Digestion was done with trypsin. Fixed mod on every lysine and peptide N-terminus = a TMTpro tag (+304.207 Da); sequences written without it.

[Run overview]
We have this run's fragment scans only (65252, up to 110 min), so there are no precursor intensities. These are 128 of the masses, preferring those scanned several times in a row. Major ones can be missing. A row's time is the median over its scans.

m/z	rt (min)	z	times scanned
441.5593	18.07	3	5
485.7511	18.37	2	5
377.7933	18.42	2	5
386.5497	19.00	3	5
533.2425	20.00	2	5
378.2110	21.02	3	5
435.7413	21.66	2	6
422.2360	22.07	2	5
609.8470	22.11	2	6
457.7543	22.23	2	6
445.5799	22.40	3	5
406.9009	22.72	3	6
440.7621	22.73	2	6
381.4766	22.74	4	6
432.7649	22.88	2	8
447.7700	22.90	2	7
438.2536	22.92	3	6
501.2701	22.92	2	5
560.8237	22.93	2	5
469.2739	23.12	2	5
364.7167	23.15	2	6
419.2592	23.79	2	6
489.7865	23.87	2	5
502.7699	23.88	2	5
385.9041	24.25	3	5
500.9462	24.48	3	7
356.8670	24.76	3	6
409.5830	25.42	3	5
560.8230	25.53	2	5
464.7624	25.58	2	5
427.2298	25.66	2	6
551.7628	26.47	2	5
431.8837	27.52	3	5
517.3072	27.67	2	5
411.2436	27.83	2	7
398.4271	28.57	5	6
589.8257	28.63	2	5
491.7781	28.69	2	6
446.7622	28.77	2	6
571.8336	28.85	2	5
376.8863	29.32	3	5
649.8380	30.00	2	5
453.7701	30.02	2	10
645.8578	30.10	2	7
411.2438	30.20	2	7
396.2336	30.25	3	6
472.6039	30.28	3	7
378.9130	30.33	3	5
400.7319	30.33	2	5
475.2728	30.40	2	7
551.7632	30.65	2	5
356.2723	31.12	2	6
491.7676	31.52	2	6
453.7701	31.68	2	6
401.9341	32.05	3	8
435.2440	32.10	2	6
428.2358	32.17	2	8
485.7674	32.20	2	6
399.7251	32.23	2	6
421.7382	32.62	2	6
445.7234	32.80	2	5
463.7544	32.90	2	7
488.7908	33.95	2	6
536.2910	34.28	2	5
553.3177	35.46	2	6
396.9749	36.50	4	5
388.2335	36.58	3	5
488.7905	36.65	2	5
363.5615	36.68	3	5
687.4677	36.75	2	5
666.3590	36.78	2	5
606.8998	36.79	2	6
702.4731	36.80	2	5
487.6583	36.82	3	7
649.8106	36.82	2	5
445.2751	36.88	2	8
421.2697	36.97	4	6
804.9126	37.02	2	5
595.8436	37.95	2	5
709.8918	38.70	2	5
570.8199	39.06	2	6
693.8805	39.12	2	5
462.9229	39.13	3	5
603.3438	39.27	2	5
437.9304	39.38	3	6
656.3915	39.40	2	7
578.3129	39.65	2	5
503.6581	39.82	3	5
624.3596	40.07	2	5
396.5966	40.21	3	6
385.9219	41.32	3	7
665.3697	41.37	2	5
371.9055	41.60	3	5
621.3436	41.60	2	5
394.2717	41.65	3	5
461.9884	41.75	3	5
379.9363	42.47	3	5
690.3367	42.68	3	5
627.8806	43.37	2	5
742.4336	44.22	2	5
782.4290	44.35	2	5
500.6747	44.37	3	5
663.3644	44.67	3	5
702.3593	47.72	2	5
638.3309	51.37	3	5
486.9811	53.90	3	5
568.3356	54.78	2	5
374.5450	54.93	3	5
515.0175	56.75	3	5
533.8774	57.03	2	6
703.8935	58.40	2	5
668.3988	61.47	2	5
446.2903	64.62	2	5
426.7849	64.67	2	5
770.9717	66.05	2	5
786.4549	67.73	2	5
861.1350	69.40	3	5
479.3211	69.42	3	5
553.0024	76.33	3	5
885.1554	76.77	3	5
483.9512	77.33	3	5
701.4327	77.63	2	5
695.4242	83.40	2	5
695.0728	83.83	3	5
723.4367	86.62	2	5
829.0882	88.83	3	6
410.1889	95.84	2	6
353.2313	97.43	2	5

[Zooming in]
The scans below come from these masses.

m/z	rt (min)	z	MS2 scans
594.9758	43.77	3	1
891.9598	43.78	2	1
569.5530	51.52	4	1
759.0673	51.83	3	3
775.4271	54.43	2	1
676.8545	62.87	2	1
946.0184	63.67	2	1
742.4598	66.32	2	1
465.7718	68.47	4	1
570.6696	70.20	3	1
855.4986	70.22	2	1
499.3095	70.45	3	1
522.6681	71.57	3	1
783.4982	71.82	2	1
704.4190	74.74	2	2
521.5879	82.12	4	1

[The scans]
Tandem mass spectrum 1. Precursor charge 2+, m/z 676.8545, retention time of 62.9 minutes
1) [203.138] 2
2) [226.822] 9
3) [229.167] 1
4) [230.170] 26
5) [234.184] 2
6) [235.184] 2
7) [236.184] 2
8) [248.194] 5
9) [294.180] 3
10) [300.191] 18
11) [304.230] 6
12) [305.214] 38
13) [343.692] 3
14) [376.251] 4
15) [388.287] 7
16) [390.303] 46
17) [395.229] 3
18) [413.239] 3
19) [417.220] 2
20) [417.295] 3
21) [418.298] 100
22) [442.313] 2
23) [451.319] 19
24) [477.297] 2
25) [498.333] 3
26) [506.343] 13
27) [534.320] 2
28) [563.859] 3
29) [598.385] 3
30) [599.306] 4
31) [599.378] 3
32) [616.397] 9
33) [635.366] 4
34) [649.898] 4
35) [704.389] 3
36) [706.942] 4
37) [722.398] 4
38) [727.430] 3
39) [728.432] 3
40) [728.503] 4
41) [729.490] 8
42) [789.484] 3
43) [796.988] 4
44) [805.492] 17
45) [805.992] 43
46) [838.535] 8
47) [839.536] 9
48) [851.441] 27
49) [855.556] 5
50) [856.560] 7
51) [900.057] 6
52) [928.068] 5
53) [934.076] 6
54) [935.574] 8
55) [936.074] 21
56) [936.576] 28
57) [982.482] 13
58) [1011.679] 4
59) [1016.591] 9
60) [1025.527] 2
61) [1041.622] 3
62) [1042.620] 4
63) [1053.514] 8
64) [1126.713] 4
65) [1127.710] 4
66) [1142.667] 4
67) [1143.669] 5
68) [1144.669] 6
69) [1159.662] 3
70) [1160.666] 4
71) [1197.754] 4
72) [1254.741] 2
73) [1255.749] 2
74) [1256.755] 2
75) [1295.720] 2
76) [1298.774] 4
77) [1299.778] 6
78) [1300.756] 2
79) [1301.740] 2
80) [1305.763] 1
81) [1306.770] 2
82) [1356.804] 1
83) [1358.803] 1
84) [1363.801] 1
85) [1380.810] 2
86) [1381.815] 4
Possible peptides:
  ATGTSEMAPAL [0.90]
What each peak is: y2 at 203.138, y3 at 300.191, intact tag at 305.214, b1 at 376.251, b2 at 477.297, b3 at 534.320, b4 at 635.366, b5-H2O at 704.389, b5 at 722.398, b6 at 851.441, b7 at 982.482, a8 at 1025.527, b8 at 1053.514

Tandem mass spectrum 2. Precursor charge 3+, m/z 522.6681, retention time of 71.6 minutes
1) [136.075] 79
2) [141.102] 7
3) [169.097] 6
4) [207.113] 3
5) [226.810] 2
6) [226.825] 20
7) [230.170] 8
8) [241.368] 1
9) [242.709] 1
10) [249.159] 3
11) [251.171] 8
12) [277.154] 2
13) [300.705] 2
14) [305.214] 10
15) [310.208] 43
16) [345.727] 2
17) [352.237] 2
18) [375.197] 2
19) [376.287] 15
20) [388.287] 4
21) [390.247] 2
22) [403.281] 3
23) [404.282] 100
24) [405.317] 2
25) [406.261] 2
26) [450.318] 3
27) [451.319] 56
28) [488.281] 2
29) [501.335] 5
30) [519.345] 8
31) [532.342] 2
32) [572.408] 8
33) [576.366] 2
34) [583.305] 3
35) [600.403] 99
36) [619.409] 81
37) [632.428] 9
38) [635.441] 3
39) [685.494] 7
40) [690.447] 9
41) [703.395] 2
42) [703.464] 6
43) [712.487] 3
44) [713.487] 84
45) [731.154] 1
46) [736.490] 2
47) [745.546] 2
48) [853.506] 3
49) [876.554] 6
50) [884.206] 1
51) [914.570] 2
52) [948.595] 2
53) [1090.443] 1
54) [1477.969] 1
Possible peptides:
  VPVIYAPAK [0.99]
What each peak is: imm(Y) at 136.075, int. AP-CO at 141.102, int. AP at 169.097, int. IY-CO at 249.159, int. IY at 277.154, intact tag at 305.214, y3^2 at 310.208, y4^2 at 345.727, a1 at 376.287, b1 at 404.282, y1 at 451.319, b2 at 501.335, a3 at 572.408, b3 at 600.403, y3 at 619.409, a4 at 685.494, y4 at 690.447, b4 at 713.487, y5 at 853.506, b5 at 876.554
Likely also present: TLLAQTIAK/3 at m/z 523.01, with b2 at 519.345, b3 at 632.428, y3 at 635.441, b4 at 703.464, y4 at 736.490

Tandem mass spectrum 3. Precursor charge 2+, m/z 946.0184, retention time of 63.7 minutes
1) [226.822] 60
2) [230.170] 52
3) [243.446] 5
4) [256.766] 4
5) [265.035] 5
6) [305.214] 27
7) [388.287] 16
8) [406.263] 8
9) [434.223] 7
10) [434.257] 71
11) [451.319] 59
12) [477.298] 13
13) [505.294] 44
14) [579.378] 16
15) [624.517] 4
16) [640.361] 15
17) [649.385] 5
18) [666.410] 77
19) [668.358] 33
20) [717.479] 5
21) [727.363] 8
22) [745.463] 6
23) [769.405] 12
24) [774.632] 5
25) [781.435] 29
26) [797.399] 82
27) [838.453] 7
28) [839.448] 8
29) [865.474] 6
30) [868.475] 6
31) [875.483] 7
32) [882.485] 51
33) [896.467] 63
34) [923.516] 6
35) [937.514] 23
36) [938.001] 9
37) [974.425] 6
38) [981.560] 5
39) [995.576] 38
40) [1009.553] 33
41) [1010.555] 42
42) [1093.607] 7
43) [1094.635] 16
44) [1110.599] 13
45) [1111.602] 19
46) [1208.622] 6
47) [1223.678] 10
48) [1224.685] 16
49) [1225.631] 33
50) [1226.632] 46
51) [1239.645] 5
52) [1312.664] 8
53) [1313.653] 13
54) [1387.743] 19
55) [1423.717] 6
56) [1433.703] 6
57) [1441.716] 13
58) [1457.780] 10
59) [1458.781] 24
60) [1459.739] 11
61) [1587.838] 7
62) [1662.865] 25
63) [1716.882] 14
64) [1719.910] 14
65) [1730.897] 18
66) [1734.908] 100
Possible peptides:
  EAYEVLTDSQK [0.99]
What each peak is: intact tag at 305.214, a1 at 406.263, b1 at 434.257, y1 at 451.319, a2 at 477.298, b2 at 505.294, y2 at 579.378, a3 at 640.361, y3-NH3 at 649.385, y3 at 666.410, b3 at 668.358, a4 at 769.405, y4 at 781.435, b4 at 797.399, a5 at 868.475, y5 at 882.485, b5 at 896.467, a6 at 981.560, y6 at 995.576, b6 at 1009.553, b6 M+1 at 1010.555, y7 at 1094.635, b7 at 1110.599, y8 at 1223.678, b8 at 1225.631, b8 M+1 at 1226.632, b9 at 1312.664, y10 at 1457.780

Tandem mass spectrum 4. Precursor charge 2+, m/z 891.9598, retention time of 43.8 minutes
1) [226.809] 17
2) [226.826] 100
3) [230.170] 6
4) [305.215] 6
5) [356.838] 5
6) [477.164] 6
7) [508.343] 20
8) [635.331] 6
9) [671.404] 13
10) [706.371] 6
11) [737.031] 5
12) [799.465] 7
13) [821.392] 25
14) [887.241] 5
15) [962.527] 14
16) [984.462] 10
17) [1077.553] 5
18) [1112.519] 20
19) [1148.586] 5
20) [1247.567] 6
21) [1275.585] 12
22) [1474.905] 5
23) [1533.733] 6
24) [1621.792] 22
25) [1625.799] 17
Possible peptides:
  SENADYQYGK [0.99]
What each peak is: intact tag at 305.215, y2 at 508.343, b3 at 635.331, y3 at 671.404, b4 at 706.371, y4 at 799.465, b5 at 821.392, y5 at 962.527, b6 at 984.462, y6 at 1077.553, b7 at 1112.519, y7 at 1148.586, b8 at 1275.585

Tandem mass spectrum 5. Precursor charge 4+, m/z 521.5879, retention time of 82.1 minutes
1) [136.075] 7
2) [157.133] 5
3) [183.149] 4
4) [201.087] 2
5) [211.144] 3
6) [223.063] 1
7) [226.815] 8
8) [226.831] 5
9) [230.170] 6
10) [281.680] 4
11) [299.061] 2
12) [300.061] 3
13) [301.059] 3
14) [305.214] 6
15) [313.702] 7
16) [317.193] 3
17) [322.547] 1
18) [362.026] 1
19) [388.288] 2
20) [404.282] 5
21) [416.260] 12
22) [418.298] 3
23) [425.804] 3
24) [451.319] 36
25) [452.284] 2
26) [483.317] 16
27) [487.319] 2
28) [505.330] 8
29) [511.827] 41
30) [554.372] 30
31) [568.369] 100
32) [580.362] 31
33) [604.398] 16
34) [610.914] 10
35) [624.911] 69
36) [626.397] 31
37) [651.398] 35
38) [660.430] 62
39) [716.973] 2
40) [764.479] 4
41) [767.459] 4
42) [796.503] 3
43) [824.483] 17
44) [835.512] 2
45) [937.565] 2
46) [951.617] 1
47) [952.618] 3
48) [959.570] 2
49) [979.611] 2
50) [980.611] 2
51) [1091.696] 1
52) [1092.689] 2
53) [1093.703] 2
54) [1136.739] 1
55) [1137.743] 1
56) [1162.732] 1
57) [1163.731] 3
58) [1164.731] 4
Possible peptides:
  LKDGLLAIAEK [0.99]
What each peak is: int. AE at 201.087, y2-H2O^2 at 281.680, intact tag at 305.214, b1 at 418.298, b2^2 at 425.804, y1 at 451.319, b3^2 at 483.317, b4^2 at 511.827, b5^2 at 568.369, y2 at 580.362, b6^2 at 624.911, y3 at 651.398, b7^2 at 660.430, b8^2 at 716.973, y4 at 764.479, y5 at 835.512
Likely also present: VTVYGLPIVAAR/3 at m/z 521.66, with y3 at 317.193, y4 at 416.260, b2 at 505.330, b3 at 604.398, y6 at 626.397, b4 at 767.459, y8 at 796.503, b5 at 824.483, b6 at 937.565, y9 at 959.570

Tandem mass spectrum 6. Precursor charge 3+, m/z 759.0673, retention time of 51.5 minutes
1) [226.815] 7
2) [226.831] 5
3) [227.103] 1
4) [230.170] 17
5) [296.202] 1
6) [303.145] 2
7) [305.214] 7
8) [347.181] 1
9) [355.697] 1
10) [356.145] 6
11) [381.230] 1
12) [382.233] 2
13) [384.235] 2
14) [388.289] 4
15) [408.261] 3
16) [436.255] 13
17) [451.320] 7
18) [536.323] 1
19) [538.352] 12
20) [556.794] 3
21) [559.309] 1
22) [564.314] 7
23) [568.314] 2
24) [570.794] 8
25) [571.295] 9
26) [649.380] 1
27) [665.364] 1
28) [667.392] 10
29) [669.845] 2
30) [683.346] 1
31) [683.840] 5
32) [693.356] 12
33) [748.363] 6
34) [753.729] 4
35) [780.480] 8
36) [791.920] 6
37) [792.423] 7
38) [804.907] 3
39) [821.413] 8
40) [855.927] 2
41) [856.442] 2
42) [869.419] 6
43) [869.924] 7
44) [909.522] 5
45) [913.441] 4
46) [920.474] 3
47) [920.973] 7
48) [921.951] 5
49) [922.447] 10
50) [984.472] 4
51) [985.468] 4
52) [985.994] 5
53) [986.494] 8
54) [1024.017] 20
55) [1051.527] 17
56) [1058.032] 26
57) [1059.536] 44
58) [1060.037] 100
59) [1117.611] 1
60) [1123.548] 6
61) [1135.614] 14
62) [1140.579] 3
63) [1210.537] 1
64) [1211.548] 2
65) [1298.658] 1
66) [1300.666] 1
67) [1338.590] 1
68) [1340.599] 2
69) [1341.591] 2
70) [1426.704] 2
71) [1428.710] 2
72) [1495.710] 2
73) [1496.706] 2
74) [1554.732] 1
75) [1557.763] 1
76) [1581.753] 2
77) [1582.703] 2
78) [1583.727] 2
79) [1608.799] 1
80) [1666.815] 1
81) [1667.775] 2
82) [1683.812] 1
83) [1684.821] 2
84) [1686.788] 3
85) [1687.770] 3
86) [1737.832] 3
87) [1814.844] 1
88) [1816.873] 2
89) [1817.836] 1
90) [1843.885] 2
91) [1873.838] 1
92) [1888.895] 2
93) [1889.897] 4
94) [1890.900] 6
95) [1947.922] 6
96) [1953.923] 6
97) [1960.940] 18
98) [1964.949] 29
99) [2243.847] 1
Possible peptides:
  MQEQYRPEEIESK [0.99]
What each peak is: intact tag at 305.214, int. PEE at 356.145, y4-NH3^2 at 382.233, a1 at 408.261, b1 at 436.255, y1 at 451.320, a2 at 536.323, y2 at 538.352, y7-H2O^2 at 559.309, b2 at 564.314, y7^2 at 568.314, b6^2 at 570.794, y11^3 at 571.295, y3-H2O at 649.380, a3 at 665.364, y3 at 667.392, b8^2 at 683.840, b3 at 693.356, b9^2 at 748.363, y4 at 780.480, y10^2 at 791.920, y10^2 M+1 at 792.423, b10^2 at 804.907, b4 at 821.413, y11^2 at 856.442, b11^2 at 869.419, b11^2 M+1 at 869.924, y5 at 909.522, y12^2 at 920.474, y12^2 M+1 at 920.973, b5 at 984.472, b5 M+1 at 985.468, y7-H2O at 1117.611, b6-NH3 at 1123.548, y7 at 1135.614, b6 at 1140.579, b9 at 1495.710, b9 M+1 at 1496.706, b10 at 1608.799, b11 at 1737.832

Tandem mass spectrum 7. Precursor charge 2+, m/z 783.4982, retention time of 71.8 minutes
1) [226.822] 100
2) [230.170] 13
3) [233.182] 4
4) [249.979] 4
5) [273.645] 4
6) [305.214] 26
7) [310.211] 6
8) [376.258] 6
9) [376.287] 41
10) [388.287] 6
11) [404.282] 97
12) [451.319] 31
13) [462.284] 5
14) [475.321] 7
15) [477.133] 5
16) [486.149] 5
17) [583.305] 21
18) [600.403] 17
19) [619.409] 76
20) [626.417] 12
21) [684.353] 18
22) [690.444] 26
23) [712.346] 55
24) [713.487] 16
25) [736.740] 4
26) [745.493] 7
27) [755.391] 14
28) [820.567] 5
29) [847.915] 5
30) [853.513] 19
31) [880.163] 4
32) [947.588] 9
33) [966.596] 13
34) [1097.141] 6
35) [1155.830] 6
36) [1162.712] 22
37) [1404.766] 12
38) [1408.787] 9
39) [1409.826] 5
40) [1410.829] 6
Same neutral mass as scan 2, at another charge and at about the same time. Recurring here: that scan's b1, b3, b4, y1, y3, y4 and y5.
Possible peptides:
  VPVIYAPAK [0.99]
What each peak is: intact tag at 305.214, int. PVI at 310.211, a1 at 376.287, b1 at 404.282, y1 at 451.319, b3 at 600.403, y3 at 619.409, y4 at 690.444, b4 at 713.487, y5 at 853.513, b6 at 947.588, y6 at 966.596, y8 at 1162.712

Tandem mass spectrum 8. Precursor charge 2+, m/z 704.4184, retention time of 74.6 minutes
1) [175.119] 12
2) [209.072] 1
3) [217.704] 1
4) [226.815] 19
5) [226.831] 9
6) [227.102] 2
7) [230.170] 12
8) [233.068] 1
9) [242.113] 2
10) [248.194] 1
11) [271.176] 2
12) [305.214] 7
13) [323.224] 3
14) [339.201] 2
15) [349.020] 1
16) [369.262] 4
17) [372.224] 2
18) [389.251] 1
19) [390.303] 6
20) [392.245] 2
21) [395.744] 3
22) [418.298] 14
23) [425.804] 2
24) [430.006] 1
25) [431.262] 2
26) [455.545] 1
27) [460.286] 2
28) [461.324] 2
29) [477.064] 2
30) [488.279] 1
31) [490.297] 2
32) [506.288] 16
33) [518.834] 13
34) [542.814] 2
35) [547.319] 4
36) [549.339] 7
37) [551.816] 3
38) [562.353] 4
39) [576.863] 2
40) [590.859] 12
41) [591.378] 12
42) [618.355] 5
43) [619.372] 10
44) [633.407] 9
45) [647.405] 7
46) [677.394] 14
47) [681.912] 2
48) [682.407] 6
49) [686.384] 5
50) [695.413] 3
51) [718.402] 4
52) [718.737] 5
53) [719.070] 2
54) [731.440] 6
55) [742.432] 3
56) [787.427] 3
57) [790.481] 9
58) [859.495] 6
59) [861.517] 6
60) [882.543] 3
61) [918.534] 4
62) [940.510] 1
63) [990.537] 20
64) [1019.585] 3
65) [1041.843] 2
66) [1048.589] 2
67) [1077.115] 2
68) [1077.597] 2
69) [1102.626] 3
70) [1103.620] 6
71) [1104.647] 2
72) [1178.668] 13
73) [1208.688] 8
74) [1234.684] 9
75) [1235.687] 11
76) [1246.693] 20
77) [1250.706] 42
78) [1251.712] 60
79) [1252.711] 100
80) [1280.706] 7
Possible peptides:
  LMQIAGTTLR [0.99]
What each peak is: y1 at 175.119, y2-NH3 at 271.176, intact tag at 305.214, y3-NH3 at 372.224, y3 at 389.251, a1 at 390.303, b1 at 418.298, y4 at 490.297, y5 at 547.319, b2 at 549.339, y6 at 618.355, b3 at 677.394, precursor-H2O^2 at 695.413, y7 at 731.440, b4 at 790.481, y8 at 859.495, b5 at 861.517, b6 at 918.534, y9 at 990.537, b7 at 1019.585, b8-H2O at 1102.626

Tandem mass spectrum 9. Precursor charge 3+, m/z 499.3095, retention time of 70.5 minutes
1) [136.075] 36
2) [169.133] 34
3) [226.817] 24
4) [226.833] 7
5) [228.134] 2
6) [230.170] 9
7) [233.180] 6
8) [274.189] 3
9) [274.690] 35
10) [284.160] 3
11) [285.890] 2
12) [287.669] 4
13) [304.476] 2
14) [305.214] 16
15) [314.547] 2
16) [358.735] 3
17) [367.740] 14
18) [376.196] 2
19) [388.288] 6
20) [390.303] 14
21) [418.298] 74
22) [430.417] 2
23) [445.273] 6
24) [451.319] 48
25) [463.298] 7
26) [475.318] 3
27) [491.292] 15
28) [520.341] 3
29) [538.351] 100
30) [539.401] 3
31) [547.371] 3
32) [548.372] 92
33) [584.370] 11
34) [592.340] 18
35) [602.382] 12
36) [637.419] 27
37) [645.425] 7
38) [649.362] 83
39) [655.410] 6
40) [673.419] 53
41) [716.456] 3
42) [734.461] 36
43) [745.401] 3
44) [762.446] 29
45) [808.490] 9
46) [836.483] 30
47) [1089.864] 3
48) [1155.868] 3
Possible peptides:
  WTGIPVSK [0.99]
What each peak is: int. PVS at 284.160, intact tag at 305.214, y4-H2O^2 at 358.735, y4^2 at 367.740, y1 at 451.319, a1 at 463.298, b1 at 491.292, y2-H2O at 520.341, y2 at 538.351, b2 at 592.340, y3 at 637.419, b3 at 649.362, y4-H2O at 716.456, b4 at 762.446

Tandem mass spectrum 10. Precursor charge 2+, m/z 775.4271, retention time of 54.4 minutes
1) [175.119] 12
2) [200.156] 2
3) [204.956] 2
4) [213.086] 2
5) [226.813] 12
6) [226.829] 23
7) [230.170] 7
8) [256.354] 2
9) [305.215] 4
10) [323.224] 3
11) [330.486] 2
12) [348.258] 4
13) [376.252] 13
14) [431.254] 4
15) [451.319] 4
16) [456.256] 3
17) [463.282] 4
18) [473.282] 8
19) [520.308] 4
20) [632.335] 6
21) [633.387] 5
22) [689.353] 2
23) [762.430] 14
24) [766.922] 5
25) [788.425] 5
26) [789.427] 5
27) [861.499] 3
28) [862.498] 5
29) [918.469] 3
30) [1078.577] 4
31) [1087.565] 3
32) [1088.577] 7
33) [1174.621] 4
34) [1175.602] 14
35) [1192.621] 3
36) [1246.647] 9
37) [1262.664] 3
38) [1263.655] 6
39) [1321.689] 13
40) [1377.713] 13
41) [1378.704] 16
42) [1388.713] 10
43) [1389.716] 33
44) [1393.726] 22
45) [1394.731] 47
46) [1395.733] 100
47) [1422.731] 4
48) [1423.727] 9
Possible peptides:
  ASGLEVSENAIR [0.99]
What each peak is: y1 at 175.119, intact tag at 305.215, a1 at 348.258, b1 at 376.252, y4-NH3 at 456.256, b2 at 463.282, y4 at 473.282, b3 at 520.308, b4 at 633.387, y6 at 689.353, b5 at 762.430, y7 at 788.425, b6 at 861.499, y10 at 1087.565, b10 at 1262.664

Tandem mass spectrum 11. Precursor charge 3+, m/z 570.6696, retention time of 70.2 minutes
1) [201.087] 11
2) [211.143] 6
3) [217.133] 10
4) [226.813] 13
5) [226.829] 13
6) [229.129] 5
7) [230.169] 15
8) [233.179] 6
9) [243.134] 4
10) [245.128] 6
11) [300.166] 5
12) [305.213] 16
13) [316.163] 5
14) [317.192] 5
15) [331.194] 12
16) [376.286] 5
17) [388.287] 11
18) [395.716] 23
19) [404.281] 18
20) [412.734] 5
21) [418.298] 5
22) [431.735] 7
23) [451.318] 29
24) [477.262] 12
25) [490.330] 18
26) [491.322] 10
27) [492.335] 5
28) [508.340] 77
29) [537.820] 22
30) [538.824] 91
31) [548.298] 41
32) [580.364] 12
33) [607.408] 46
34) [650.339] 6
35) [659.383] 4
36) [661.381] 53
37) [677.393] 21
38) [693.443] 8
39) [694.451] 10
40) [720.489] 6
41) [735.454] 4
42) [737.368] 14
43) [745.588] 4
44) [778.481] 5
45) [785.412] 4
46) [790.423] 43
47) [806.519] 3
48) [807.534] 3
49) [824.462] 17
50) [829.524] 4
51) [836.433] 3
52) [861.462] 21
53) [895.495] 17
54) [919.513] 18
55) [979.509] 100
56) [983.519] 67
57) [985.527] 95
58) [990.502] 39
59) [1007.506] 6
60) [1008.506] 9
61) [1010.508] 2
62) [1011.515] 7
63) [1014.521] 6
Possible peptides:
  GDALEAEIVGK [0.99]
What each peak is: intact tag at 305.213, y1 at 451.318, b2 at 477.262, y2-H2O at 490.330, y2 at 508.340, b3 at 548.298, y3 at 607.408, b4 at 661.381, y4 at 720.489, b5 at 790.423, b6 at 861.462, b7 at 990.502

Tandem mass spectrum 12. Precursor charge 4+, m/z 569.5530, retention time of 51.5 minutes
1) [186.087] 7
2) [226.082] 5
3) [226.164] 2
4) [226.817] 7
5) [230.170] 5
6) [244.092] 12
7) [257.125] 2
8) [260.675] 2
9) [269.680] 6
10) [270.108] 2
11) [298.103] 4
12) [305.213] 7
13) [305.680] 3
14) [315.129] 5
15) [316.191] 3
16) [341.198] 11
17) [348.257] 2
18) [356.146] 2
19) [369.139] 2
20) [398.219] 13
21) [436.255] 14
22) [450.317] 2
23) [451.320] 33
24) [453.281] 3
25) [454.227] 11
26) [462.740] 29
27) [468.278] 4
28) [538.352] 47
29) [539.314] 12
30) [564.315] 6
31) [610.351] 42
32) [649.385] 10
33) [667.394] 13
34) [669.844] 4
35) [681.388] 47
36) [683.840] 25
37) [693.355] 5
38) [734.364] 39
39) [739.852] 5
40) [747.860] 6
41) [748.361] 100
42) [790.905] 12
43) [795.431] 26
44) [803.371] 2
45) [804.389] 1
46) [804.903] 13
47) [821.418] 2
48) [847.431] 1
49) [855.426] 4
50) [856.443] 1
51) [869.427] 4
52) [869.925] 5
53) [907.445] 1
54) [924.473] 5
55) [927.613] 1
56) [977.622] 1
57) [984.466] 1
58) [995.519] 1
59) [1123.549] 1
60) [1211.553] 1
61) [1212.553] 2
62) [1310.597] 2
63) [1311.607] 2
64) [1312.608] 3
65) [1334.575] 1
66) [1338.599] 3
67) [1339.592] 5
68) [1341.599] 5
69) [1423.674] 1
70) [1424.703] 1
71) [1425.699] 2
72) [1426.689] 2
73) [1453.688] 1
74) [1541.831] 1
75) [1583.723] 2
The same neutral mass as scan 6, in a different charge state and at about the same time. Recurring here: scan 6's b8^2, b9^2, b10^2, b11^2, y1, y2, y3 and y11^2.
Possible peptides:
  MQEQYRPEEIESK [0.99]
What each peak is: y1^2 at 226.164, y2-H2O^2 at 260.675, y2^2 at 269.680, intact tag at 305.213, int. PEE at 356.146, b1 at 436.255, y1 at 451.320, y2 at 538.352, b2 at 564.315, y3-H2O at 649.385, y3 at 667.394, b8^2 at 683.840, b3 at 693.355, b9-NH3^2 at 739.852, b9^2 at 748.361, b4-NH3 at 804.389, b10^2 at 804.903, b4 at 821.418, y11^2 at 856.443, b11^2 at 869.427, b11^2 M+1 at 869.925, b6-NH3 at 1123.549

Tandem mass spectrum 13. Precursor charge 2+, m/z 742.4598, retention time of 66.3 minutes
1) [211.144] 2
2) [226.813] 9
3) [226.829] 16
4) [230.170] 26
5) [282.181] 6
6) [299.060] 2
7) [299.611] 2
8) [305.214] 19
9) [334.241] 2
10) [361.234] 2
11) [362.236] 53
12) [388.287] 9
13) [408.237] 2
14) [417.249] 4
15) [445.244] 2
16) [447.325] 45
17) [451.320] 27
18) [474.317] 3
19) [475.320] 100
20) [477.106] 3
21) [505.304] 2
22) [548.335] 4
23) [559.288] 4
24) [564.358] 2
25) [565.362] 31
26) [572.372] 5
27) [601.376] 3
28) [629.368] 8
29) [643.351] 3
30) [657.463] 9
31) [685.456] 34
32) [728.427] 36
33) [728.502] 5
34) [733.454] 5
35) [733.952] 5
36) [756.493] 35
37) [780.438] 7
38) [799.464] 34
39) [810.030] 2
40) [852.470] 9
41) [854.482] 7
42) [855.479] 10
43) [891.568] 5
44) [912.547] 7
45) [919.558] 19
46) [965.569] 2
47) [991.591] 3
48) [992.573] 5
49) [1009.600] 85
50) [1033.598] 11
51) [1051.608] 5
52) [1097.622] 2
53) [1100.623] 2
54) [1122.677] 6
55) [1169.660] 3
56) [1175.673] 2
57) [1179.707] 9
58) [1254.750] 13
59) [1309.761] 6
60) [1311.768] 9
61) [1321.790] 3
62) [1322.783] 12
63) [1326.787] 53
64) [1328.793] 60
Possible peptides:
  GLPLAYNK [0.99]
What each peak is: int. LP at 211.144, int. PLA at 282.181, intact tag at 305.214, a1 at 334.241, b1 at 362.236, int. PLAY at 445.244, a2 at 447.325, y1 at 451.320, b2 at 475.320, y6^2 at 505.304, y2-NH3 at 548.335, int. PLAYN at 559.288, y2 at 565.362, b3 at 572.372, a4 at 657.463, b4 at 685.456, y3 at 728.427, a5 at 728.502, precursor-H2O^2 at 733.454, precursor-NH3^2 at 733.952, b5 at 756.493, y4 at 799.464, a6 at 891.568, y5 at 912.547, b6 at 919.558, y6-NH3 at 992.573, y6 at 1009.600, b7 at 1033.598, y7 at 1122.677

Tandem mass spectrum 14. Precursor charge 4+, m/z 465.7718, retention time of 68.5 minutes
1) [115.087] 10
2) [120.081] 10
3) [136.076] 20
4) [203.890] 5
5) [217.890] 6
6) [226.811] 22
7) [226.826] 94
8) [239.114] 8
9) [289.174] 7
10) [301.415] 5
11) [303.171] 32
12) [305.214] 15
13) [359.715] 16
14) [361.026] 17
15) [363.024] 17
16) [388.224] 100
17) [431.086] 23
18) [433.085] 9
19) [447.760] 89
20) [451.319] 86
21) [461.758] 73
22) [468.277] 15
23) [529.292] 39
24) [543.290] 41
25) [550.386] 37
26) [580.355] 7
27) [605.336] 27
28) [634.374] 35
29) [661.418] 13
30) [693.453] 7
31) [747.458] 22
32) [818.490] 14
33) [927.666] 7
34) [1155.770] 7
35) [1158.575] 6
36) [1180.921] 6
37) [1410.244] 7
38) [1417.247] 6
Possible peptides:
  YHLGFYPQVK [0.99]
What each peak is: imm(F) at 120.081, imm(Y) at 136.076, b2^2 at 303.171, intact tag at 305.214, b3^2 at 359.715, b4^2 at 388.224, y1 at 451.319, b5^2 at 461.758, b1 at 468.277, b6^2 at 543.290, y2 at 550.386, b2 at 605.336, y3-NH3 at 661.418

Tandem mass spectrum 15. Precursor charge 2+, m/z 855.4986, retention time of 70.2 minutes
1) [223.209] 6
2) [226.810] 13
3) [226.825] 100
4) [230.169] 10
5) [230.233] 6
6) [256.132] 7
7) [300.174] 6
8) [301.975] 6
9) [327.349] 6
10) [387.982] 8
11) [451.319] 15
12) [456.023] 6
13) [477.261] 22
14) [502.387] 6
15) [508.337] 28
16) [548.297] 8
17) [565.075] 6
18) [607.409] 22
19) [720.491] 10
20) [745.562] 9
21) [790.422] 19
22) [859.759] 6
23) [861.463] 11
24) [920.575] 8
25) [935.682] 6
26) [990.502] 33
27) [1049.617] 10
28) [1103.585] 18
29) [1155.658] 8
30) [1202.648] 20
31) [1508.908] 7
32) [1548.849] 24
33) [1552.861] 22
The same neutral mass as scan 11, in a different charge state and at about the same time. The peaks in common include that scan's b3, b5, b6, b7, y1, y2, y3 and y4.
Possible peptides:
  GDALEAEIVGK [0.99]
What each peak is: y1 at 451.319, b2 at 477.261, y2 at 508.337, b3 at 548.297, y3 at 607.409, y4 at 720.491, b5 at 790.422, b6 at 861.463, y6 at 920.575, b7 at 990.502, y7 at 1049.617, b8 at 1103.585, b9 at 1202.648

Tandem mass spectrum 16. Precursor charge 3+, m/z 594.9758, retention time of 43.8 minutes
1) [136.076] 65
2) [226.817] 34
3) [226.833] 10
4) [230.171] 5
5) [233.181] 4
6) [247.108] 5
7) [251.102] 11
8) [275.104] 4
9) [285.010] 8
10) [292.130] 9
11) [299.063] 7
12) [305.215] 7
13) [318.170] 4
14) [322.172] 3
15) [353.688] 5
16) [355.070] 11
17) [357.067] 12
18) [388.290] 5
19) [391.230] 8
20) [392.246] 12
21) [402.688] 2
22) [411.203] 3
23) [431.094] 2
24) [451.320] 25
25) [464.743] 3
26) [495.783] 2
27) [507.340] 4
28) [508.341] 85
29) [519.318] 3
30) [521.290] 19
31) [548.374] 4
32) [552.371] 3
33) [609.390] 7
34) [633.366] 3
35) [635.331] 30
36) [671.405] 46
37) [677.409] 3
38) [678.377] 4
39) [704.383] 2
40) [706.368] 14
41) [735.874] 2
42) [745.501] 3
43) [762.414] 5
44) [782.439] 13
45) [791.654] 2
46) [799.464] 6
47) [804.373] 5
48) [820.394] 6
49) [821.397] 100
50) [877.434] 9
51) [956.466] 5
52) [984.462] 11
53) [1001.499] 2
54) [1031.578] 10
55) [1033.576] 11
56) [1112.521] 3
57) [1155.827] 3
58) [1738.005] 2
Same neutral mass as scan 4, in a different charge state and at about the same time. The peaks in common include that scan's b3, b4, b5, b6, b7, y2, y3 and y4.
Possible peptides:
  SENADYQYGK [0.99]
What each peak is: imm(Y) at 136.076, int. YQ at 292.130, intact tag at 305.215, b1 at 392.246, y1 at 451.320, y2 at 508.341, b2 at 521.290, b3 at 635.331, y3 at 671.405, a4 at 678.377, b4 at 706.368, y4-NH3 at 782.439, y4 at 799.464, b5-NH3 at 804.373, b5 at 821.397, a6 at 956.466, b6 at 984.462, b7 at 1112.521

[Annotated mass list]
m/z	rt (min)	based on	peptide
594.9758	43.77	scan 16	SENADYQYGK
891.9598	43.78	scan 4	SENADYQYGK
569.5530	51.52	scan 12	MQEQYRPEEIESK
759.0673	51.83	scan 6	MQEQYRPEEIESK
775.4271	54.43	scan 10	ASGLEVSENAIR
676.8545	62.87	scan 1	ATGTSEMAPAL
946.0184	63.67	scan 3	EAYEVLTDSQK
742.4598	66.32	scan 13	GLPLAYNK
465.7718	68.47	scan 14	YHLGFYPQVK
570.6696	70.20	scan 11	GDALEAEIVGK
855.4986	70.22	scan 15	GDALEAEIVGK
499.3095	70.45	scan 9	WTGIPVSK
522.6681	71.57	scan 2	VPVIYAPAK
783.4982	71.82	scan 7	VPVIYAPAK
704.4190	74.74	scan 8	LMQIAGTTLR
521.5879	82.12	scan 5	LKDGLLAIAEK